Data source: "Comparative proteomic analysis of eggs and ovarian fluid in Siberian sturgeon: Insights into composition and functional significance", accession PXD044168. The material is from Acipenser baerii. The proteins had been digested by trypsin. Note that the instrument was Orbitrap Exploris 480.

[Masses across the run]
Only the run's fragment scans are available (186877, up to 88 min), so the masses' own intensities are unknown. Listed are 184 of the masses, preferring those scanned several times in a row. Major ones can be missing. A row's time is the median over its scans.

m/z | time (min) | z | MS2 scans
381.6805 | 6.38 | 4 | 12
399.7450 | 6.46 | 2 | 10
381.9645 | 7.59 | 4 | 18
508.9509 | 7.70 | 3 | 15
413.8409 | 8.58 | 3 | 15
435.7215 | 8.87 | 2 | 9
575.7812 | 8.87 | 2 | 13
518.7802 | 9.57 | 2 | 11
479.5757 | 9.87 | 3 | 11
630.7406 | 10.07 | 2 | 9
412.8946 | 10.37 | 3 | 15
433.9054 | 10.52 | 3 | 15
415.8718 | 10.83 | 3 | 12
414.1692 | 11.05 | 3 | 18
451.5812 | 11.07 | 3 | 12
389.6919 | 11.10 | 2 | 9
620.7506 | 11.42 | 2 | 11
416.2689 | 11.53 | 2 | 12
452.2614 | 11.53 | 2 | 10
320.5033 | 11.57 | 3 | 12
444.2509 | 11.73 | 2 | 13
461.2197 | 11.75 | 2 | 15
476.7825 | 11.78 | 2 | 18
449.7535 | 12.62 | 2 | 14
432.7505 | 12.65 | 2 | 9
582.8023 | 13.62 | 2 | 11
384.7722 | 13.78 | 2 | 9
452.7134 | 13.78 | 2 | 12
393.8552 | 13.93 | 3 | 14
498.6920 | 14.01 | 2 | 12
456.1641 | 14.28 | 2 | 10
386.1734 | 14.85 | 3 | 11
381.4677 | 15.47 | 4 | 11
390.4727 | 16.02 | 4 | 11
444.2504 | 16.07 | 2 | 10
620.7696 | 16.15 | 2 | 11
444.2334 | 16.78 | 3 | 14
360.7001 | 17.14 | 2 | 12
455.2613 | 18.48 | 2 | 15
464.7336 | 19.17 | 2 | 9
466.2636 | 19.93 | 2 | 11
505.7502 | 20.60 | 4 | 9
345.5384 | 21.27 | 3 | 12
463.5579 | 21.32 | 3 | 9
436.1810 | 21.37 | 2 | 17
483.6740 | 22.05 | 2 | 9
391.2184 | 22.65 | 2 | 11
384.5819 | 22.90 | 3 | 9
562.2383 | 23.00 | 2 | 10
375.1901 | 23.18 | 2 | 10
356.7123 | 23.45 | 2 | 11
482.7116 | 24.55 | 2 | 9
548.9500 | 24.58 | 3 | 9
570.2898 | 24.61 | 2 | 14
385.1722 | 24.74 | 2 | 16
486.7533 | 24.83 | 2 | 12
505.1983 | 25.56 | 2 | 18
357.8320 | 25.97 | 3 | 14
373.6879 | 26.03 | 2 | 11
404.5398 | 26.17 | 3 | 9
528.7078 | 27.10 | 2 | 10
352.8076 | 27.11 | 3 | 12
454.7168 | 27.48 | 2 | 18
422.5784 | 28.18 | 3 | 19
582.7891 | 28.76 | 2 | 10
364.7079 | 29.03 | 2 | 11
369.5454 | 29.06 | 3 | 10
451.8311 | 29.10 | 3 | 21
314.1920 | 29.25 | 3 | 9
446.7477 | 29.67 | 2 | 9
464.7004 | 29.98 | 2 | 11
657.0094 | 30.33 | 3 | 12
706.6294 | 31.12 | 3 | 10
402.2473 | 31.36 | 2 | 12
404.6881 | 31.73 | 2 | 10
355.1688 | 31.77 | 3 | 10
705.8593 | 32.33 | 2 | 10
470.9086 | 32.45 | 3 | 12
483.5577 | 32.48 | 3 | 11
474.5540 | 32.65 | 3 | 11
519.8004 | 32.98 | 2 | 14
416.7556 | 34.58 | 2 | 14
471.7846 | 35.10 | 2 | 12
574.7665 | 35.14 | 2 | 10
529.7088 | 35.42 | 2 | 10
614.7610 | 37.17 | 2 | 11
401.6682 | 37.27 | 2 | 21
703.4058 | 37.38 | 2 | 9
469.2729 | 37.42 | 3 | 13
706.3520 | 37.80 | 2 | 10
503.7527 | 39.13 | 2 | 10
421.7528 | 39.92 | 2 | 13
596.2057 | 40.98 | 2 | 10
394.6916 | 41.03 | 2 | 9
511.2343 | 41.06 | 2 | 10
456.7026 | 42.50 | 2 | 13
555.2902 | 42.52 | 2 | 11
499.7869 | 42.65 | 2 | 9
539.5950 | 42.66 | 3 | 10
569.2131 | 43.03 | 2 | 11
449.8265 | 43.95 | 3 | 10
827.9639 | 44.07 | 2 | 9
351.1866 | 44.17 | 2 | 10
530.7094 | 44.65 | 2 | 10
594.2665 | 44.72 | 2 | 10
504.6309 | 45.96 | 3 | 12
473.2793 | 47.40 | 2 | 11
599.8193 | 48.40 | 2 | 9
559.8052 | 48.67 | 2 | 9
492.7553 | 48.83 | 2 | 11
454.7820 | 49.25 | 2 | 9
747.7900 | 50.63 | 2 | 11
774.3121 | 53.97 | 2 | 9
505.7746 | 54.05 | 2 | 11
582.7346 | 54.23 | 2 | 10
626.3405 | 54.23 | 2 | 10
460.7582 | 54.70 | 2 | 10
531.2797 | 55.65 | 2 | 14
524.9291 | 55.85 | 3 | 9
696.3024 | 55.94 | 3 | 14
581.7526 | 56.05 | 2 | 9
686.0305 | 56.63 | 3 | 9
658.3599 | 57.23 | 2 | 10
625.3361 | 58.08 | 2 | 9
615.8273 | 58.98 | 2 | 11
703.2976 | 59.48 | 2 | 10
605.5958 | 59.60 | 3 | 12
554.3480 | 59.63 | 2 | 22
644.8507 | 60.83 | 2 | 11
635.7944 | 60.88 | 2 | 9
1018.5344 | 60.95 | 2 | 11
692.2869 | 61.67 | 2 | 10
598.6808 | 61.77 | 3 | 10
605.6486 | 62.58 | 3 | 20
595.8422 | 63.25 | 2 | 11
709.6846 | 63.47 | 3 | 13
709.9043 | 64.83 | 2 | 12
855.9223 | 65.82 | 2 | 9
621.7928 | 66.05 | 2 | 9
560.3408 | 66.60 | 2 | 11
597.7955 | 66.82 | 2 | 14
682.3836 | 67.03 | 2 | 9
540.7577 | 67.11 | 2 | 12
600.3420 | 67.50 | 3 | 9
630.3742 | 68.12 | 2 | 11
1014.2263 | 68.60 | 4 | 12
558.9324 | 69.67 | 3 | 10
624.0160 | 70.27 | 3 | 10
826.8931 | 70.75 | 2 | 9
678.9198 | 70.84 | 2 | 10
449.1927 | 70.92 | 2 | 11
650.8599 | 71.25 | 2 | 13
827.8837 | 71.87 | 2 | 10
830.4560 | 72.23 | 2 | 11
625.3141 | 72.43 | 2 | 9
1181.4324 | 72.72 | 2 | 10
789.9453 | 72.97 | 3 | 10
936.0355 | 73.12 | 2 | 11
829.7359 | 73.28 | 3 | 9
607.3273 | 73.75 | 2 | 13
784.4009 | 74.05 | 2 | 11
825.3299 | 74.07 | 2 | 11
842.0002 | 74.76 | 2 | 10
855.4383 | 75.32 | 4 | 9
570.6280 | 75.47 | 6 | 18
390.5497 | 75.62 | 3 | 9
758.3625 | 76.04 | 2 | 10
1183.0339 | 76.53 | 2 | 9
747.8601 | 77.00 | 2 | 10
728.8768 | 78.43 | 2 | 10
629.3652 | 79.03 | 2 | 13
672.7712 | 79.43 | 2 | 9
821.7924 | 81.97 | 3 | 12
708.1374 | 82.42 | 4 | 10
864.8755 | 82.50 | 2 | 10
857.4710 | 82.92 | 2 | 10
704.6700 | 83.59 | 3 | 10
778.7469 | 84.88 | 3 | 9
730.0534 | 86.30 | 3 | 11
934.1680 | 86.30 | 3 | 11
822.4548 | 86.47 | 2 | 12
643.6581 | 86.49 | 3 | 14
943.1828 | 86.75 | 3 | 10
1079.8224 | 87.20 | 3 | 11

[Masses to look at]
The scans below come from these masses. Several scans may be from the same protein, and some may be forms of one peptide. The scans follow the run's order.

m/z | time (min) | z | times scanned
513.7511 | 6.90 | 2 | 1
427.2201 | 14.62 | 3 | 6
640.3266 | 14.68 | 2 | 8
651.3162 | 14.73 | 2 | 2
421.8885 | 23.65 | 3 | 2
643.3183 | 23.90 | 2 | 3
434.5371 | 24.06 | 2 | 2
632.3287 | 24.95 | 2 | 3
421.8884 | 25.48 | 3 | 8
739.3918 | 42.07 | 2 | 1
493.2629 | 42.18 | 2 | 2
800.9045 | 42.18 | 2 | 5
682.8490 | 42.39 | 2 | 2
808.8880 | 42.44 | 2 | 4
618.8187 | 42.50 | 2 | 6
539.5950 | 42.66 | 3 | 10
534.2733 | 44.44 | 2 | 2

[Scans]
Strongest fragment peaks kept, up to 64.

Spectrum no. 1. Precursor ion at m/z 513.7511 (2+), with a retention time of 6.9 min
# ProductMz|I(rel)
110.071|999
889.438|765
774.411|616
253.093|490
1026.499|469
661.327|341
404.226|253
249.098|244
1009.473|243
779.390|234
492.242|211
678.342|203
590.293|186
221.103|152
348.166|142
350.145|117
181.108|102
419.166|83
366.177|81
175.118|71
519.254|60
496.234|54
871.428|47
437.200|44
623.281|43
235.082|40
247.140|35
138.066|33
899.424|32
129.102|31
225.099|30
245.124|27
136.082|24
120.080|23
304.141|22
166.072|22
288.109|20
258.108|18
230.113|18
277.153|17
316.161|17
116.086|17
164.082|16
Peptide candidates:
1) HDLAADAASR	very strong, 99%
Source protein: Vitellogenin-like (AOXY_G13922, A0AAD8G1Q3, Acipenser oxyrinchus)
Ion assignments: 110.071 (imm H), 175.118 (y1), 225.099 (a2), 230.113 (internal AAS), 235.082 (b2-H2O), 245.124 (y2-NH3), 253.093 (b2), 258.108 (internal AAD), 316.161 (y3-NH3), 348.166 (b3-H2O), 366.177 (b3), 404.226 (y4), 519.254 (y5), 590.293 (y6), 623.281 (b6), 661.327 (y7), 774.411 (y8), 871.428 (y9-H2O), 889.438 (y9), 1026.499 (precursor)

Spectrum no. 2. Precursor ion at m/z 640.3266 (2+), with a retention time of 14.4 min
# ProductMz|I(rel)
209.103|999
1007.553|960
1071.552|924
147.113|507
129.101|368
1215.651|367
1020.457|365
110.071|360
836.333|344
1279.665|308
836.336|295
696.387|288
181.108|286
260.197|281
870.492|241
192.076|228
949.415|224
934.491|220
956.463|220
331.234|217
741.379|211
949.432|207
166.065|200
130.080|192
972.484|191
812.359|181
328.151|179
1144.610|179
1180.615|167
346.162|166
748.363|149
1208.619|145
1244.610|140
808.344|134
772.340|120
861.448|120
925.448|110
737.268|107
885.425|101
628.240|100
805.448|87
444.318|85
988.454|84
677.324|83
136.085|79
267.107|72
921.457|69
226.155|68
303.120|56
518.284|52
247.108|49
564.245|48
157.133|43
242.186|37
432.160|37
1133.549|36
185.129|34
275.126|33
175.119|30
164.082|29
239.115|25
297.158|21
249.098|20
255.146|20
Peptide candidates:
1) AHHEDM[Oxidation]VLALK	very strong, 99%
Source protein: Vitellogenin-like (AOXY_G13922, A0AAD8G1Q3, Acipenser oxyrinchus)
Ion assignments: 110.071 (imm H), 129.101 (y1-H2O), 147.113 (y1), 157.133 (internal LA-CO), 181.108 (a2), 185.129 (internal LA), 209.103 (b2), 239.115 (internal HE-CO), 242.186 (y2-H2O), 249.098 (internal HE-H2O), 260.197 (y2), 267.107 (internal HE), 275.126 (internal HH), 328.151 (b3-H2O), 331.234 (y3), 346.162 (b3), 444.318 (y4), 737.268 (b6), 772.340 (b7-CH4SO), 805.448 (y7), 808.344 (a7), 836.336 (b7), 870.492 (y8-CH4SO), 885.425 (b8-CH4SO), 934.491 (y8), 949.415 (b8), 956.463 (b9-CH4SO), 1007.553 (y9-CH4SO), 1020.457 (b9), 1071.552 (y9), 1133.549 (b10), 1144.610 (y10-CH4SO), 1208.619 (y10)

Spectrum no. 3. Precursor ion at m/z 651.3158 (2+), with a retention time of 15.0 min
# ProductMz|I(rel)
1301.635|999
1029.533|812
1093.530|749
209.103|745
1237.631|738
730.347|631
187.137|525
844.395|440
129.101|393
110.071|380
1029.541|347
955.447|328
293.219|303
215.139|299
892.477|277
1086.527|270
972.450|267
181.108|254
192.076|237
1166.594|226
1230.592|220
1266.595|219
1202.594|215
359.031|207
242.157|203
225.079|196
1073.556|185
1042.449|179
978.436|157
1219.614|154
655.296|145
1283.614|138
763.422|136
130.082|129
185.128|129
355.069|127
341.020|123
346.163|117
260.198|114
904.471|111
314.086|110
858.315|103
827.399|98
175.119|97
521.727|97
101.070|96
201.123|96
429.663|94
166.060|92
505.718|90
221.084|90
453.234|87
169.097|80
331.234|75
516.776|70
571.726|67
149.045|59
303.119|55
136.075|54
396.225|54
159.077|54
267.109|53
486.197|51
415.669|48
Compared with scan 2, this peptide measures about 21.98 Da heavier. The peaks in common include scan 2's b2, b3, y2 and y3. Shifted by that mass: that scan's b7 to 858.315, b9 to 1042.449, y9 to 1093.530, y10 to 1230.592.
Peptide candidates:
1) AHHEDM[Oxidation]VLALK, carrying a sodium ion in place of a proton (+21.982 Da) at an undetermined site	strong, 90%
Source protein: Vitellogenin-like (AOXY_G13922, A0AAD8G1Q3, Acipenser oxyrinchus)
Ion assignments: 110.071 (imm H), 129.101 (y1-H2O), 181.108 (a2), 209.103 (b2), 260.198 (y2), 331.234 (y3), 346.163 (b3), 429.663 (b7^2), 486.197 (b8^2), 521.727 (b9^2), 858.315 (b7), 892.477 (y8-CH4SO), 978.436 (b9-CH4SO), 1029.533 (y9-CH4SO), 1042.449 (b9), 1093.530 (y9), 1166.594 (y10-CH4SO), 1230.592 (y10), 1301.635 (precursor)

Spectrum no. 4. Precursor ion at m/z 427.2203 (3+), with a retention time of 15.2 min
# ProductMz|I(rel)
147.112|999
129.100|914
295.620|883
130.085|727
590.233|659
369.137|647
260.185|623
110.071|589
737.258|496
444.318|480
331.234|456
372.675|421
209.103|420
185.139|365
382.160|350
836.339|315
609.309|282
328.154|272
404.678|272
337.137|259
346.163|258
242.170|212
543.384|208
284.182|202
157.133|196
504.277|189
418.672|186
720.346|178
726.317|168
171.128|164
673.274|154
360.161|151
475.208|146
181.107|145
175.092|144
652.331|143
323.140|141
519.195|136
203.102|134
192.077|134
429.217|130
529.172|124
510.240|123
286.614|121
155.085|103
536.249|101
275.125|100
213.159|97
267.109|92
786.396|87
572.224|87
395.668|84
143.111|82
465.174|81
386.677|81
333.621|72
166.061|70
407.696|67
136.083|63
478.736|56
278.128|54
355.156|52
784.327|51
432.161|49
The same neutral mass as scan 2, at another charge. Recurring here: scan 2's b2, b3, b7, y1, y3 and y4.
Peptide candidates:
1) AHHEDM[Oxidation]VLALK	very strong, 99%
Source protein: Vitellogenin-like (AOXY_G13922, A0AAD8G1Q3, Acipenser oxyrinchus)
Ion assignments: 110.071 (imm H), 130.085 (y1-NH3), 147.112 (y1), 181.107 (a2), 209.103 (b2), 213.159 (internal VL), 267.109 (internal HE), 275.125 (internal HH), 286.614 (b5-H2O^2), 295.620 (b5^2), 328.154 (b3-H2O), 331.234 (y3), 346.163 (b3), 369.137 (b6^2), 418.672 (b7^2), 444.318 (y4), 475.208 (b4), 519.195 (internal HHED), 529.172 (internal HEDM[Oxidation]), 543.384 (y5), 572.224 (b5-H2O), 590.233 (b5), 673.274 (b6-CH4SO), 836.339 (b7)

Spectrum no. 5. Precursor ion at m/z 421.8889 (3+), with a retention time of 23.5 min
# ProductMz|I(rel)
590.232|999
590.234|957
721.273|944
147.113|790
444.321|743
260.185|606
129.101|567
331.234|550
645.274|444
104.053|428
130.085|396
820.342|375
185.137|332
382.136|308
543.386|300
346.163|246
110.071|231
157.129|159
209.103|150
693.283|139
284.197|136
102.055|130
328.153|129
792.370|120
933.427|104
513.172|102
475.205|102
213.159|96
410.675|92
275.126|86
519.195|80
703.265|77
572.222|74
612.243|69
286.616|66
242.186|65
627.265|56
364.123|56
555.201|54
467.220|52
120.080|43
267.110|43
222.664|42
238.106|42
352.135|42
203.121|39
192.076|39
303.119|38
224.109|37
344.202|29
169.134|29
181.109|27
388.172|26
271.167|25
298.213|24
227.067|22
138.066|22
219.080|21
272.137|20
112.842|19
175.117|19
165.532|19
Relative to scan 2, this peptide measures about 15.99 Da lighter. The peaks in common include scan 2's b2, b3, y1, y3 and y4. Moved by the same mass: that scan's b6 to 721.273, b7 to 820.342, b8 to 933.427.
Peptide candidates:
1) AHHEDMVLALK	very strong, 99%
Source protein: Vitellogenin-like (AOXY_G13922, A0AAD8G1Q3, Acipenser oxyrinchus)
Ion assignments: 102.055 (imm E), 104.053 (imm M), 110.071 (imm H), 129.101 (y1-H2O), 130.085 (y1-NH3), 147.113 (y1), 181.109 (a2), 209.103 (b2), 213.159 (internal VL), 222.664 (y4^2), 238.106 (b4^2), 242.186 (y2-H2O), 267.110 (internal HE), 275.126 (internal HH), 284.197 (internal VLA), 286.616 (b5-H2O^2), 298.213 (internal LAL), 328.153 (b3-H2O), 331.234 (y3), 344.202 (internal MVL), 346.163 (b3), 352.135 (b6-H2O^2), 364.123 (internal HED-H2O), 382.136 (internal HED), 410.675 (b7^2), 444.321 (y4), 467.220 (b8^2), 475.205 (b4), 519.195 (internal HHED), 543.386 (y5), 572.222 (b5-H2O), 590.232 (b5), 693.283 (a6), 703.265 (b6-H2O), 721.273 (b6), 820.342 (b7), 933.427 (b8)

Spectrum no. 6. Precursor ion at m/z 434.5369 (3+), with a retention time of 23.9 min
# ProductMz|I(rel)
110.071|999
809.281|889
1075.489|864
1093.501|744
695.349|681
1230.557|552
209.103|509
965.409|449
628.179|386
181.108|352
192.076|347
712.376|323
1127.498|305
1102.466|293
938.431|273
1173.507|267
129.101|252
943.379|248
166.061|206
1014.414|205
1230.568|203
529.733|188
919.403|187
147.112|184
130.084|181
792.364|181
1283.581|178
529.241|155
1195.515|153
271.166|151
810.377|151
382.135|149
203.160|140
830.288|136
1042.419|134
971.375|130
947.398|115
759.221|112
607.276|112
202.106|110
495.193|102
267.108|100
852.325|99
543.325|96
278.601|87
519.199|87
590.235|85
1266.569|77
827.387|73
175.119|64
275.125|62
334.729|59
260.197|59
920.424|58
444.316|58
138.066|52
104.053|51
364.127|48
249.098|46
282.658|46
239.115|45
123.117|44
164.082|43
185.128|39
Against scan 5, this peptide measures about 37.94 Da heavier. Shared peaks include scan 5's b2, y1 and y4. Shifted by that mass: that scan's b5 to 628.179, b6 to 759.221, b8 to 971.375.
Peptide candidates:
1) AHHEDMVLALK plus a calcium ion in place of two protons (+37.947 Da), site not determined	strong, 90%
Source protein: Vitellogenin-like (AOXY_G13922, A0AAD8G1Q3, Acipenser oxyrinchus)
Ion assignments: 104.053 (imm M), 110.071 (imm H), 129.101 (y1-H2O), 130.084 (y1-NH3), 147.112 (y1), 181.108 (a2), 185.128 (internal LA), 209.103 (b2), 239.115 (internal HE-CO), 249.098 (internal HE-H2O), 260.197 (y2), 267.108 (internal HE), 275.125 (internal HH), 444.316 (y4), 607.276 (y10-NH3^2), 628.179 (b5), 759.221 (b6), 810.377 (y7-NH3), 827.387 (y7), 938.431 (y8-H2O), 943.379 (a8), 971.375 (b8), 1014.414 (a9), 1042.419 (b9), 1075.489 (y9-H2O), 1093.501 (y9), 1230.557 (y10)

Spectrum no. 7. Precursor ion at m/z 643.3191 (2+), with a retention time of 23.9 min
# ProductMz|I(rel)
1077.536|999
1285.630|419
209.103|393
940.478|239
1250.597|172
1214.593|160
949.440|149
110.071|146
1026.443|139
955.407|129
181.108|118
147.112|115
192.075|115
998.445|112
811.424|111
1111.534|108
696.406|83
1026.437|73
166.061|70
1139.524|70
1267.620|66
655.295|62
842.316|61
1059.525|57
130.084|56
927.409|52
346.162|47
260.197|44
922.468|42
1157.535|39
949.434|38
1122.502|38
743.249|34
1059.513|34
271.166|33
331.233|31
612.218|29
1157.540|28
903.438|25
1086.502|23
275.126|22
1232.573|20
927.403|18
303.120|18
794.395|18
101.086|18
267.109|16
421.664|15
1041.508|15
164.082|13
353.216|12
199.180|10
Against scan 3, this peptide measures about 15.99 Da lighter. The peaks in common include that scan's b2, b3, y2 and y3. Shifted by that mass, divided by the ion's charge: scan 3's b7 to 842.316, b7^2 to 421.664, b9 to 1026.443, y9 to 1077.536, y10 to 1214.593.
Peptide candidates:
1) AHHEDMVLALK with a sodium ion in place of a proton (+21.982 Da); the site is not settled	strong, 90%
Source protein: Vitellogenin-like (AOXY_G13922, A0AAD8G1Q3, Acipenser oxyrinchus)
Ion assignments: 110.071 (imm H), 130.084 (y1-NH3), 147.112 (y1), 181.108 (a2), 209.103 (b2), 260.197 (y2), 267.109 (internal HE), 275.126 (internal HH), 331.233 (y3), 346.162 (b3), 421.664 (b7^2), 612.218 (b5), 743.249 (b6), 842.316 (b7), 922.468 (y8-H2O), 927.409 (a8), 940.478 (y8), 955.407 (b8), 998.445 (a9), 1026.443 (b9), 1059.525 (y9-H2O), 1077.536 (y9), 1111.534 (a10), 1139.524 (b10), 1214.593 (y10), 1285.630 (precursor)

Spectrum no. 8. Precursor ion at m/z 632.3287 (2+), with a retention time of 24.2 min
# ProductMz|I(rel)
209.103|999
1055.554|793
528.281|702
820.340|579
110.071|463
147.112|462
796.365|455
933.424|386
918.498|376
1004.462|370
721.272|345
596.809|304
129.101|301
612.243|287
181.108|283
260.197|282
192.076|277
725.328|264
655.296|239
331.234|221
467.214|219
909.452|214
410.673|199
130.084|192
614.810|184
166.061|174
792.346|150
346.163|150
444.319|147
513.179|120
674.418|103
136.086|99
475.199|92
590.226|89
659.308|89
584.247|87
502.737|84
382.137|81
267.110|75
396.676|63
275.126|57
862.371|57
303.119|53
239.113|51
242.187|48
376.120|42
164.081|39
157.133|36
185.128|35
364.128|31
Same neutral mass as scan 5, in a different charge state. The peaks in common include that scan's b6, b7, b7^2, b8, b8^2, y1, y3 and y4.
Peptide candidates:
1) AHHEDMVLALK	very strong, 99%
Source protein: Vitellogenin-like (AOXY_G13922, A0AAD8G1Q3, Acipenser oxyrinchus)
Ion assignments: 110.071 (imm H), 129.101 (y1-H2O), 147.112 (y1), 157.133 (internal LA-CO), 181.108 (a2), 185.128 (internal LA), 209.103 (b2), 239.113 (internal HE-CO), 242.187 (y2-H2O), 260.197 (y2), 267.110 (internal HE), 275.126 (internal HH), 331.234 (y3), 346.163 (b3), 364.128 (internal HED-H2O), 376.120 (internal EDM), 382.137 (internal HED), 410.673 (b7^2), 444.319 (y4), 467.214 (b8^2), 475.199 (b4), 502.737 (b9^2), 513.179 (internal HEDM), 528.281 (y9^2), 590.226 (b5), 596.809 (y10^2), 674.418 (y6), 721.272 (b6), 792.346 (a7), 820.340 (b7), 918.498 (y8), 933.424 (b8), 1004.462 (b9), 1055.554 (y9)

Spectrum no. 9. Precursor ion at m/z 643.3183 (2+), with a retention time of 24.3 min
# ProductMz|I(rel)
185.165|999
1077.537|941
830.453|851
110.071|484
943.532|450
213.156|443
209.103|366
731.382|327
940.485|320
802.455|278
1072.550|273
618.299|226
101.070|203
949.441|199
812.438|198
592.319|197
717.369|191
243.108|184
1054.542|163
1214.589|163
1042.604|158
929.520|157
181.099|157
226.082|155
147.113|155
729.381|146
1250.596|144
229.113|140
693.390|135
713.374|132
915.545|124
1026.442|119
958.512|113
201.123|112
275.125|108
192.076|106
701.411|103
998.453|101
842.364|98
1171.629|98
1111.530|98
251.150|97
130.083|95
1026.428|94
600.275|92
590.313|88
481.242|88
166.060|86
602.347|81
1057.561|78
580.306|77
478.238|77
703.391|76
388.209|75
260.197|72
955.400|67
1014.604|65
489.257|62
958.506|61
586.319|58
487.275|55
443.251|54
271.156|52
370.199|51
Same precursor as scan 7 and at about the same time. A modification may sit on another residue here, which would move the fragments between the two sites. Shared peaks include that scan's b2, b8, b9, y1, y2, y8, y9 and y10.
Peptide candidates:
1) AHHEDMVLALK with a sodium ion in place of a proton (+21.982 Da) (unlocalised)	strong, 90%
Source protein: Vitellogenin-like (AOXY_G13922, A0AAD8G1Q3, Acipenser oxyrinchus)
Ion assignments: 110.071 (imm H), 147.113 (y1), 209.103 (b2), 260.197 (y2), 940.485 (y8), 955.400 (b8), 998.453 (a9), 1026.442 (b9), 1077.537 (y9), 1214.589 (y10)

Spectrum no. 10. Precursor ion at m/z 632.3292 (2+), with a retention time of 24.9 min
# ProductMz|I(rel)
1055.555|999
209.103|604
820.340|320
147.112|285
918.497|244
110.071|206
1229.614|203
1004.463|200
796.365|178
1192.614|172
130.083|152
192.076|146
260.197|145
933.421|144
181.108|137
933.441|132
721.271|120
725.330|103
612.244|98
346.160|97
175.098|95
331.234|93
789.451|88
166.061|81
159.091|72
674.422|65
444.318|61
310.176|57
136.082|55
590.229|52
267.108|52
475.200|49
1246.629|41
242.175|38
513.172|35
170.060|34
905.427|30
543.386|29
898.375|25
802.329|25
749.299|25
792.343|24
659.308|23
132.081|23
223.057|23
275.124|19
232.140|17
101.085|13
Same precursor as scan 8. Recurring here: scan 8's b9, y1, y2, y3, y4, y6, y8 and y9.
Peptide candidates:
1) AHHEDMVLALK	very strong, 99%
Source protein: Vitellogenin-like (AOXY_G13922, A0AAD8G1Q3, Acipenser oxyrinchus)
Ion assignments: 110.071 (imm H), 147.112 (y1), 181.108 (a2), 209.103 (b2), 260.197 (y2), 267.108 (internal HE), 275.124 (internal HH), 331.234 (y3), 346.160 (b3), 444.318 (y4), 475.200 (b4), 513.172 (internal HEDM), 543.386 (y5), 590.229 (b5), 674.422 (y6), 721.271 (b6), 789.451 (y7), 792.343 (a7), 802.329 (b7-H2O), 820.340 (b7), 905.427 (a8), 918.497 (y8), 933.421 (b8), 1004.463 (b9), 1055.555 (y9), 1192.614 (y10)

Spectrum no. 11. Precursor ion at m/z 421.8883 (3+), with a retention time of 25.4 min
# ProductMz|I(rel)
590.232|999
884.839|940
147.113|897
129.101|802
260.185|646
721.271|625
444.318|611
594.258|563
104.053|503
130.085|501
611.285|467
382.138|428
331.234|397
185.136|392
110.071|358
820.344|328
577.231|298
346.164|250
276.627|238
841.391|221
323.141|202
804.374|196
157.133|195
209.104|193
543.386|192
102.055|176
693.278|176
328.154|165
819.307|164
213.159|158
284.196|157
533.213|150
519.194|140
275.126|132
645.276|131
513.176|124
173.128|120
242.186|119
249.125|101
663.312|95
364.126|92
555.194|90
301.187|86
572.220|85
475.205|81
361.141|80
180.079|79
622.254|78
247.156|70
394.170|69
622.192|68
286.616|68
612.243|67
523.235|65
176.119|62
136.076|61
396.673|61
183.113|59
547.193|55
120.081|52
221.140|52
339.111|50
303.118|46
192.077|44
The same neutral mass as scan 8, in a different charge state. The peaks in common include scan 8's b3, b4, b5, b6, b7, y1, y3 and y4.
Peptide candidates:
1) AHHEDMVLALK	very strong, 99%
Source protein: Vitellogenin-like (AOXY_G13922, A0AAD8G1Q3, Acipenser oxyrinchus)
Ion assignments: 102.055 (imm E), 104.053 (imm M), 110.071 (imm H), 129.101 (y1-H2O), 130.085 (y1-NH3), 147.113 (y1), 209.104 (b2), 213.159 (internal VL), 242.186 (y2-H2O), 275.126 (internal HH), 284.196 (internal VLA), 286.616 (b5-H2O^2), 328.154 (b3-H2O), 331.234 (y3), 346.164 (b3), 361.141 (b6^2), 364.126 (internal HED-H2O), 382.138 (internal HED), 444.318 (y4), 475.205 (b4), 513.176 (internal HEDM), 519.194 (internal HHED), 543.386 (y5), 572.220 (b5-H2O), 590.232 (b5), 693.278 (a6), 721.271 (b6), 820.344 (b7)

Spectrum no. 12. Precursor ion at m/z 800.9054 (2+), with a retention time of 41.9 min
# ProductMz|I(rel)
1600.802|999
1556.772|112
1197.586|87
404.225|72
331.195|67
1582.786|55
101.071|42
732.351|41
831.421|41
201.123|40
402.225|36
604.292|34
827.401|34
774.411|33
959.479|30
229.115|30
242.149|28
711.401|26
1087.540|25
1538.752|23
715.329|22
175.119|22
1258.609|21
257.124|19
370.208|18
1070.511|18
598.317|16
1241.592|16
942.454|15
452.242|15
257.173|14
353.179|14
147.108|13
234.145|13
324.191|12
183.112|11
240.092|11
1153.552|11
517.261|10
Peptide candidates:
1) TLQPLHDLAADAASR, carrying a sodium ion in place of a proton (+21.982 Da) at an undetermined site	weak, 40%
Source protein: Vitellogenin-like (AOXY_G13922, A0AAD8G1Q3, Acipenser oxyrinchus), if the peptide is right
Ion assignments: 101.071 (imm Q), 175.119 (y1), 404.225 (y4), 774.411 (y8), 827.401 (b7), 1197.586 (b11), 1241.592 (y12-NH3), 1258.609 (y12), 1600.802 (precursor)

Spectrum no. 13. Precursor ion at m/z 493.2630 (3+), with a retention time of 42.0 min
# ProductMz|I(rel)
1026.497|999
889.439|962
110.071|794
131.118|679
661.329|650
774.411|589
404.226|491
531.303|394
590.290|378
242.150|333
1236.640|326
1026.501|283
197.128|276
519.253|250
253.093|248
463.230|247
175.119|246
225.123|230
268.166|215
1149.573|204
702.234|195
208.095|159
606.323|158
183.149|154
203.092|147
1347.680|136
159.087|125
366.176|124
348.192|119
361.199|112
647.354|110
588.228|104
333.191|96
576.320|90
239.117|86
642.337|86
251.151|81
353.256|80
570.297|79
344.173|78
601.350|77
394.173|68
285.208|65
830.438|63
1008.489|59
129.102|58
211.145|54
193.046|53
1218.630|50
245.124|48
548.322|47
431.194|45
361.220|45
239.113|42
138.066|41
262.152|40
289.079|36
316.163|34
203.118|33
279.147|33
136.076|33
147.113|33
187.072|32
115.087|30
Relative to scan 1, the neutral mass is about 451.28 Da heavier. Recurring here: that scan's y1, y4, y5, y6, y7, y8 and y9.
Peptide candidates:
1) LQPLHDLAADAASR	very strong, 99%
Source protein: Vitellogenin-like (AOXY_G13922, A0AAD8G1Q3, Acipenser oxyrinchus)
Ion assignments: 110.071 (imm H), 175.119 (y1), 183.149 (internal PL-CO), 187.072 (internal AD), 211.145 (internal PL), 225.123 (b2-NH3), 242.150 (b2), 245.124 (y2-NH3), 251.151 (internal LH), 253.093 (internal HD), 262.152 (y2), 316.163 (y3-NH3), 333.191 (y3), 366.176 (internal LHD), 404.226 (y4), 463.230 (internal PLHD), 519.253 (y5), 570.297 (y11^2), 590.290 (y6), 647.354 (internal PLHDLA), 661.329 (y7), 774.411 (y8), 889.439 (y9), 1008.489 (y10-H2O), 1026.497 (y10), 1218.630 (y12-H2O), 1236.640 (y12)

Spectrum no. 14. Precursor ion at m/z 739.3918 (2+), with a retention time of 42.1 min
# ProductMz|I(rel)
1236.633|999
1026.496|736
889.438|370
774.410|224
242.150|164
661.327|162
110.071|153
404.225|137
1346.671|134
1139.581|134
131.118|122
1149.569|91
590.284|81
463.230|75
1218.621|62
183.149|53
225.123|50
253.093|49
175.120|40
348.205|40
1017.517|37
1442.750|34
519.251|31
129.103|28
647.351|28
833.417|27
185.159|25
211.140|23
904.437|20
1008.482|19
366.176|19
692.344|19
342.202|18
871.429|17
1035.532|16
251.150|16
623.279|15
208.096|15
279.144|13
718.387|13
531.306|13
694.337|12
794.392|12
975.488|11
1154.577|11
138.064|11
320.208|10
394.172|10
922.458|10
Same neutral mass as scan 13, at another charge and at about the same time. The peaks in common include scan 13's y4, y5, y6, y7, y8, y9, y10 and y12.
Peptide candidates:
1) LQPLHDLAADAASR	very strong, 99%
Source protein: Vitellogenin-like (AOXY_G13922, A0AAD8G1Q3, Acipenser oxyrinchus)
Ion assignments: 110.071 (imm H), 175.120 (y1), 225.123 (b2-NH3), 242.150 (b2), 251.150 (internal LH), 253.093 (internal HD), 348.205 (internal PLH), 366.176 (internal LHD), 404.225 (y4), 463.230 (internal PLHD), 519.251 (y5), 590.284 (y6), 647.351 (internal PLHDLA), 661.327 (y7), 774.410 (y8), 871.429 (y9-H2O), 889.438 (y9), 1008.482 (y10-H2O), 1026.496 (y10), 1139.581 (y11), 1218.621 (y12-H2O), 1236.633 (y12), 1346.671 (y13-H2O)

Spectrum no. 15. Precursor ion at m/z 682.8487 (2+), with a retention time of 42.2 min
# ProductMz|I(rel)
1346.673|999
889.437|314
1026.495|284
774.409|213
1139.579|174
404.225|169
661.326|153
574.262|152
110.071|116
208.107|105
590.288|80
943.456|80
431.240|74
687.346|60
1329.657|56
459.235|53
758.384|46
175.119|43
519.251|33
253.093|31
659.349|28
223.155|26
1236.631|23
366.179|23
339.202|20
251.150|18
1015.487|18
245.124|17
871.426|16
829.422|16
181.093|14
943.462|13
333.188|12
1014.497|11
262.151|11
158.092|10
Relative to scan 13, the neutral mass is about 113.08 Da lighter. Recurring here: scan 13's y4, y5, y6, y7, y8, y9, y10 and y12.
Peptide candidates:
1) QPLHDLAADAASR	very strong, 99%
Source protein: Vitellogenin-like (AOXY_G13922, A0AAD8G1Q3, Acipenser oxyrinchus)
Ion assignments: 110.071 (imm H), 158.092 (y1-NH3), 175.119 (y1), 208.107 (b2-H2O), 223.155 (internal LH-CO), 245.124 (y2-NH3), 251.150 (internal LH), 253.093 (internal HD), 262.151 (y2), 333.188 (y3), 339.202 (b3), 366.179 (internal LHD), 404.225 (y4), 459.235 (b4-NH3), 519.251 (y5), 574.262 (b5-NH3), 590.288 (y6), 661.326 (y7), 687.346 (b6-NH3), 758.384 (b7-NH3), 774.409 (y8), 829.422 (b8-NH3), 871.426 (y9-H2O), 889.437 (y9), 943.462 (b9-H2O), 1014.497 (b10-H2O), 1015.487 (b10-NH3), 1026.495 (y10), 1139.579 (y11), 1236.631 (y12)

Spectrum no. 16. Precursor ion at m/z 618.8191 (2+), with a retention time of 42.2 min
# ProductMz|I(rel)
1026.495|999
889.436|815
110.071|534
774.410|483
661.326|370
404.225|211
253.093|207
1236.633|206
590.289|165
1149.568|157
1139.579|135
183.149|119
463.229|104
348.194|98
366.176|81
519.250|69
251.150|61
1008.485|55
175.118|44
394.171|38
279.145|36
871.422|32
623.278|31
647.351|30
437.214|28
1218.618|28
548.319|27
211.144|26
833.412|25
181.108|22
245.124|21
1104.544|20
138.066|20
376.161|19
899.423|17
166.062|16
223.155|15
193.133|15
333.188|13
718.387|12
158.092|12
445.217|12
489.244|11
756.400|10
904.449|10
Compared with scan 15, the neutral mass is about 128.06 Da lighter. Shared peaks include that scan's y4, y5, y6, y7, y8, y9, y10 and y11. Shifted by that mass: that scan's b3 to 211.144 (b2 here).
Peptide candidates:
1) PLHDLAADAASR	very strong, 99%
Source protein: Vitellogenin-like (AOXY_G13922, A0AAD8G1Q3, Acipenser oxyrinchus)
Ion assignments: 110.071 (imm H), 158.092 (y1-NH3), 175.118 (y1), 183.149 (a2), 193.133 (b2-H2O), 211.144 (b2), 223.155 (internal LH-CO), 245.124 (y2-NH3), 251.150 (internal LH), 253.093 (internal HD), 333.188 (y3), 366.176 (internal LHD), 404.225 (y4), 437.214 (internal HDLA), 445.217 (y9^2), 463.229 (b4), 519.250 (y5), 590.289 (y6), 647.351 (b6), 661.326 (y7), 718.387 (b7), 756.400 (y8-H2O), 774.410 (y8), 833.412 (b8), 871.422 (y9-H2O), 889.436 (y9), 904.449 (b9), 1008.485 (y10-H2O), 1026.495 (y10), 1139.579 (y11), 1236.633 (precursor)

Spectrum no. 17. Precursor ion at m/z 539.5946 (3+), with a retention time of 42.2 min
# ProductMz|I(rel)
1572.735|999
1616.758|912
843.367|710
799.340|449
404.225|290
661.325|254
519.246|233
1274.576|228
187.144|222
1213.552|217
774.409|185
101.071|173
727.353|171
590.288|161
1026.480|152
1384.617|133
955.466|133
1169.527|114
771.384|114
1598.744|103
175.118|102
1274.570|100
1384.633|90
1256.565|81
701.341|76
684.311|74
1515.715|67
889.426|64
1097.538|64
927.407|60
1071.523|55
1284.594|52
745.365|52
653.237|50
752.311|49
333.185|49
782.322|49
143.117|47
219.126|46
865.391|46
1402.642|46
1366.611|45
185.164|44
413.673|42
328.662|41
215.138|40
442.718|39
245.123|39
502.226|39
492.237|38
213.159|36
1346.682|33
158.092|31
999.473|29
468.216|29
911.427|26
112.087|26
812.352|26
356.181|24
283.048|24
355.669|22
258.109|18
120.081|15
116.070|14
Peptide candidates: no reliable match

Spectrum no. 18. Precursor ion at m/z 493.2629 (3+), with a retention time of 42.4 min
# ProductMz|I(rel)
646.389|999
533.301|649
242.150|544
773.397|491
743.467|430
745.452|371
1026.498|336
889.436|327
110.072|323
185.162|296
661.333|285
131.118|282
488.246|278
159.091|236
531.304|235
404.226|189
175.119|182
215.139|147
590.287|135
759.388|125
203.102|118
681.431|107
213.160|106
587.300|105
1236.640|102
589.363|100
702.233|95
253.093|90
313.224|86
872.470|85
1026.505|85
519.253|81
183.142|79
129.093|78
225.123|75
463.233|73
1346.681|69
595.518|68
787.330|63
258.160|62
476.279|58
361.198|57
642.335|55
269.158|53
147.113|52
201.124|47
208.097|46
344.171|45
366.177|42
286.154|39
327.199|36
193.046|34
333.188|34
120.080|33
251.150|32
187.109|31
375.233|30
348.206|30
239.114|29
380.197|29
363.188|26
Same precursor as scan 13 and at about the same time. The peaks in common include that scan's y3, y4, y5, y6, y7, y9, y10 and y12.
Peptide candidates:
1) LQPLHDLAADAASR	very strong, 99%
Source protein: Vitellogenin-like (AOXY_G13922, A0AAD8G1Q3, Acipenser oxyrinchus)
Ion assignments: 110.072 (imm H), 175.119 (y1), 225.123 (b2-NH3), 242.150 (b2), 333.188 (y3), 348.206 (internal PLH), 366.177 (internal LHD), 404.226 (y4), 463.233 (internal PLHD), 519.253 (y5), 590.287 (y6), 661.333 (y7), 889.436 (y9), 1026.498 (y10), 1236.640 (y12), 1346.681 (y13-H2O)

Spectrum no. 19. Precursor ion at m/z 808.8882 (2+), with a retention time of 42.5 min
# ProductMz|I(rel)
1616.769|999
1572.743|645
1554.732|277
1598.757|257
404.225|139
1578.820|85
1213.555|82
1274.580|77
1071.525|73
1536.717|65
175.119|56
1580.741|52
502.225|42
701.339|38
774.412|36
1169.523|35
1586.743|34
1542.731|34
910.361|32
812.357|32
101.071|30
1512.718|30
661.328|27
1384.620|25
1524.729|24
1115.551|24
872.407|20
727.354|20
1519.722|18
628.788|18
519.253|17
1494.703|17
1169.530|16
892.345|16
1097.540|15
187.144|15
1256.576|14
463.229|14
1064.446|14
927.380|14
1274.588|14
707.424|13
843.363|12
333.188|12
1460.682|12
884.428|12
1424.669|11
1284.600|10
Compared with scan 14, this peptide measures about 138.99 Da heavier. Shared peaks include scan 14's y1, y4, y5, y7 and y8.
Peptide candidates:
1) TLQPLHDLAADAASR plus a calcium ion in place of two protons (+37.947 Da), site not determined	strong, 90%
Source protein: Vitellogenin-like (AOXY_G13922, A0AAD8G1Q3, Acipenser oxyrinchus)
Ion assignments: 101.071 (imm Q), 175.119 (y1), 187.144 (a2), 333.188 (y3), 404.225 (y4), 502.225 (y5-NH3), 519.253 (y5), 628.788 (y12-H2O^2), 661.328 (y7), 774.412 (y8), 843.363 (b7), 910.361 (y9-NH3), 927.380 (y9), 1064.446 (y10), 1213.555 (b11), 1256.576 (y12-H2O), 1274.580 (y12), 1284.600 (b12), 1384.620 (y13-H2O), 1616.769 (precursor)

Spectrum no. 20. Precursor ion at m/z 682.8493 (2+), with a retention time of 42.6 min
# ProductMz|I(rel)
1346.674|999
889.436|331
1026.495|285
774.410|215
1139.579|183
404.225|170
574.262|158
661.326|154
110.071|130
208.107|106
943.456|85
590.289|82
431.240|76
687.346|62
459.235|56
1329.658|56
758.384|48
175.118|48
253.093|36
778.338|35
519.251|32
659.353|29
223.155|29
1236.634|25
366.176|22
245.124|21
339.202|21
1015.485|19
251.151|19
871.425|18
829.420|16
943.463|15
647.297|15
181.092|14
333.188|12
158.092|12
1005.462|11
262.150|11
The same precursor as scan 15 and at about the same time. The peaks in common include scan 15's y5, y6, y7, y8, y9, y10, y11 and y12.
Peptide candidates:
1) QPLHDLAADAASR	very strong, 99%
Source protein: Vitellogenin-like (AOXY_G13922, A0AAD8G1Q3, Acipenser oxyrinchus)
Ion assignments: 110.071 (imm H), 158.092 (y1-NH3), 175.118 (y1), 208.107 (b2-H2O), 223.155 (internal LH-CO), 245.124 (y2-NH3), 251.151 (internal LH), 253.093 (internal HD), 262.150 (y2), 333.188 (y3), 339.202 (b3), 366.176 (internal LHD), 404.225 (y4), 459.235 (b4-NH3), 519.251 (y5), 574.262 (b5-NH3), 590.289 (y6), 661.326 (y7), 687.346 (b6-NH3), 758.384 (b7-NH3), 774.410 (y8), 829.420 (b8-NH3), 871.425 (y9-H2O), 889.436 (y9), 943.463 (b9-H2O), 1015.485 (b10-NH3), 1026.495 (y10), 1139.579 (y11), 1236.634 (y12)

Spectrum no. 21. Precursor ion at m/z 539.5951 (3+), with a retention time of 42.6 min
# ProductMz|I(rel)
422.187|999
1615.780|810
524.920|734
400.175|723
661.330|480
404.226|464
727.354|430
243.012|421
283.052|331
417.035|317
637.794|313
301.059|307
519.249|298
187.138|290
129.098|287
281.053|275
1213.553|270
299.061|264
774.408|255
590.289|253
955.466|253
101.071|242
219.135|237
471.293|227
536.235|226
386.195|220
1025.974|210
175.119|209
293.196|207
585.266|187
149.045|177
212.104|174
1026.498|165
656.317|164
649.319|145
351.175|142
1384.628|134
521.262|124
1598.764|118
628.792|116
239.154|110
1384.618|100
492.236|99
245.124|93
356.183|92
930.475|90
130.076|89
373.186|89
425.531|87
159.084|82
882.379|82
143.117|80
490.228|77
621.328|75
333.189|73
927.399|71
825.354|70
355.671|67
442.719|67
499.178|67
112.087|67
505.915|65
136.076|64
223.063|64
Same neutral mass as scan 19, at another charge and at about the same time. Shared peaks include scan 19's b11, y1, y3, y4, y5, y7 and y8.
Peptide candidates:
1) TLQPLHDLAADAASR plus a calcium ion in place of two protons (+37.947 Da), site not determined	strong, 90%
Source protein: Vitellogenin-like (AOXY_G13922, A0AAD8G1Q3, Acipenser oxyrinchus)
Ion assignments: 101.071 (imm Q), 112.087 (imm R-NH3), 175.119 (y1), 245.124 (y2-NH3), 333.189 (y3), 404.226 (y4), 422.187 (b7^2), 425.531 (y12^3), 505.915 (y14^3), 519.249 (y5), 590.289 (y6), 628.792 (y12-H2O^2), 637.794 (y12^2), 661.330 (y7), 774.408 (y8), 825.354 (b7-H2O), 1213.553 (b11), 1384.628 (y13-H2O)

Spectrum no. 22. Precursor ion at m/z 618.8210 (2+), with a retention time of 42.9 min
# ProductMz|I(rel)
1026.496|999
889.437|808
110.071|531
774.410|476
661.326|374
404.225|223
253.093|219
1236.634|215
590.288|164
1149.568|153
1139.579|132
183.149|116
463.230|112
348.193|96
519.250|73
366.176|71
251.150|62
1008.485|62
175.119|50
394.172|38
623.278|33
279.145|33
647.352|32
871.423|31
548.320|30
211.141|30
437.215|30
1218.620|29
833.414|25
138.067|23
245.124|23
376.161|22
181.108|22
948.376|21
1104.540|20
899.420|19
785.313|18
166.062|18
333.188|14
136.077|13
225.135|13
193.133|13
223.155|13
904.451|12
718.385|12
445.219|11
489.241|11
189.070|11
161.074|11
Same precursor as scan 16. Recurring here: that scan's y5, y6, y7, y8, y9, y9^2, y10 and y11.
Peptide candidates:
1) PLHDLAADAASR	very strong, 99%
Source protein: Vitellogenin-like (AOXY_G13922, A0AAD8G1Q3, Acipenser oxyrinchus)
Ion assignments: 110.071 (imm H), 175.119 (y1), 183.149 (a2), 193.133 (b2-H2O), 211.141 (b2), 223.155 (internal LH-CO), 245.124 (y2-NH3), 251.150 (internal LH), 253.093 (internal HD), 333.188 (y3), 366.176 (internal LHD), 404.225 (y4), 437.215 (internal HDLA), 445.219 (y9^2), 463.230 (b4), 519.250 (y5), 590.288 (y6), 647.352 (b6), 661.326 (y7), 718.385 (b7), 774.410 (y8), 833.414 (b8), 871.423 (y9-H2O), 889.437 (y9), 904.451 (b9), 1008.485 (y10-H2O), 1026.496 (y10), 1139.579 (y11), 1236.634 (precursor)

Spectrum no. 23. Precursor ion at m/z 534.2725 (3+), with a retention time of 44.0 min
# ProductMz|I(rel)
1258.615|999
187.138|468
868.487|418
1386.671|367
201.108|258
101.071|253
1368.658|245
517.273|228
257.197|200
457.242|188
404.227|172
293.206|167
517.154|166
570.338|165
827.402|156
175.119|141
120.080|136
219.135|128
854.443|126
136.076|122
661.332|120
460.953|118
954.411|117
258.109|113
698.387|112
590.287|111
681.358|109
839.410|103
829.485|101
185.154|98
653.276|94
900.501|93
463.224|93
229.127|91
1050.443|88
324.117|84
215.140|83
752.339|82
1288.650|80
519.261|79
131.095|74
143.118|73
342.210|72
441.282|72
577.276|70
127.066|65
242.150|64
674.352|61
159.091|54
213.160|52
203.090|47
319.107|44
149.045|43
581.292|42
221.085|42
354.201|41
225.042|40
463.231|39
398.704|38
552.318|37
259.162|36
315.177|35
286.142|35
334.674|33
Relative to scan 19, this peptide measures about 15.97 Da lighter. The peaks in common include scan 19's y1, y4, y5 and y7. Shifted by that mass: that scan's b7 to 827.402, y12 to 1258.615.
Peptide candidates:
1) TLQPLHDLAADAASR with a sodium ion in place of a proton (+21.982 Da) (unlocalised)	strong, 90%
Source protein: Vitellogenin-like (AOXY_G13922, A0AAD8G1Q3, Acipenser oxyrinchus)
Ion assignments: 101.071 (imm Q), 175.119 (y1), 215.140 (b2), 258.109 (internal AAD), 315.177 (y3-H2O), 404.227 (y4), 519.261 (y5), 581.292 (y11^2), 590.287 (y6), 661.332 (y7), 827.402 (b7), 1258.615 (y12), 1368.658 (y13-H2O), 1386.671 (y13)

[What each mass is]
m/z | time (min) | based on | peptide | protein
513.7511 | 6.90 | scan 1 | HDLAADAASR | Vitellogenin-like (A0AAD8G1Q3)
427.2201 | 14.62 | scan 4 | AHHEDM[Oxidation]VLALK | Vitellogenin-like (A0AAD8G1Q3)
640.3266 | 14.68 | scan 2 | AHHEDM[Oxidation]VLALK | Vitellogenin-like (A0AAD8G1Q3)
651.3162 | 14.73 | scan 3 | AHHEDM[Oxidation]VLALK + a sodium ion in place of a proton (+21.982 Da) (site open) | Vitellogenin-like (A0AAD8G1Q3)
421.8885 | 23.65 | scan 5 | AHHEDMVLALK | Vitellogenin-like (A0AAD8G1Q3)
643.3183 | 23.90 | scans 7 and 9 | AHHEDMVLALK with a sodium ion in place of a proton (+21.982 Da) (unlocalised) | Vitellogenin-like (A0AAD8G1Q3)
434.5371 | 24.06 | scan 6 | AHHEDMVLALK plus a calcium ion in place of two protons (+37.947 Da), site not determined | Vitellogenin-like (A0AAD8G1Q3)
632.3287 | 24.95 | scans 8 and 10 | AHHEDMVLALK | Vitellogenin-like (A0AAD8G1Q3)
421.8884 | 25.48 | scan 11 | AHHEDMVLALK | Vitellogenin-like (A0AAD8G1Q3)
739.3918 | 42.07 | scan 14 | LQPLHDLAADAASR | Vitellogenin-like (A0AAD8G1Q3)
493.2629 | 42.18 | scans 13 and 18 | LQPLHDLAADAASR | Vitellogenin-like (A0AAD8G1Q3)
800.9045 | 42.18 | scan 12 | TLQPLHDLAADAASR plus a sodium ion in place of a proton (+21.982 Da), site not determined (only a guess) | Vitellogenin-like (A0AAD8G1Q3), if the peptide is right
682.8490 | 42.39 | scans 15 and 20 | QPLHDLAADAASR | Vitellogenin-like (A0AAD8G1Q3)
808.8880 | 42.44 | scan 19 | TLQPLHDLAADAASR, carrying a calcium ion in place of two protons (+37.947 Da) at an undetermined site | Vitellogenin-like (A0AAD8G1Q3)
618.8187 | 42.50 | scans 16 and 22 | PLHDLAADAASR | Vitellogenin-like (A0AAD8G1Q3)
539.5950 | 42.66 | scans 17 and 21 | TLQPLHDLAADAASR + a calcium ion in place of two protons (+37.947 Da) (site open) | Vitellogenin-like (A0AAD8G1Q3)
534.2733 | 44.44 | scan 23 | TLQPLHDLAADAASR plus a sodium ion in place of a proton (+21.982 Da), site not determined | Vitellogenin-like (A0AAD8G1Q3)

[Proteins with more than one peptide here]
- Scans 1, 2, 3, 4, 5, 6, 7, 8, 9, 10, 11, 13, 14, 15, 16, 18, 19, 20, 21, 22 and 23: 6 peptides of Vitellogenin-like (AOXY_G13922, A0AAD8G1Q3, Acipenser oxyrinchus). These scans cover residues 457-482 of its 1749 residues. Scan 12 may belong here too.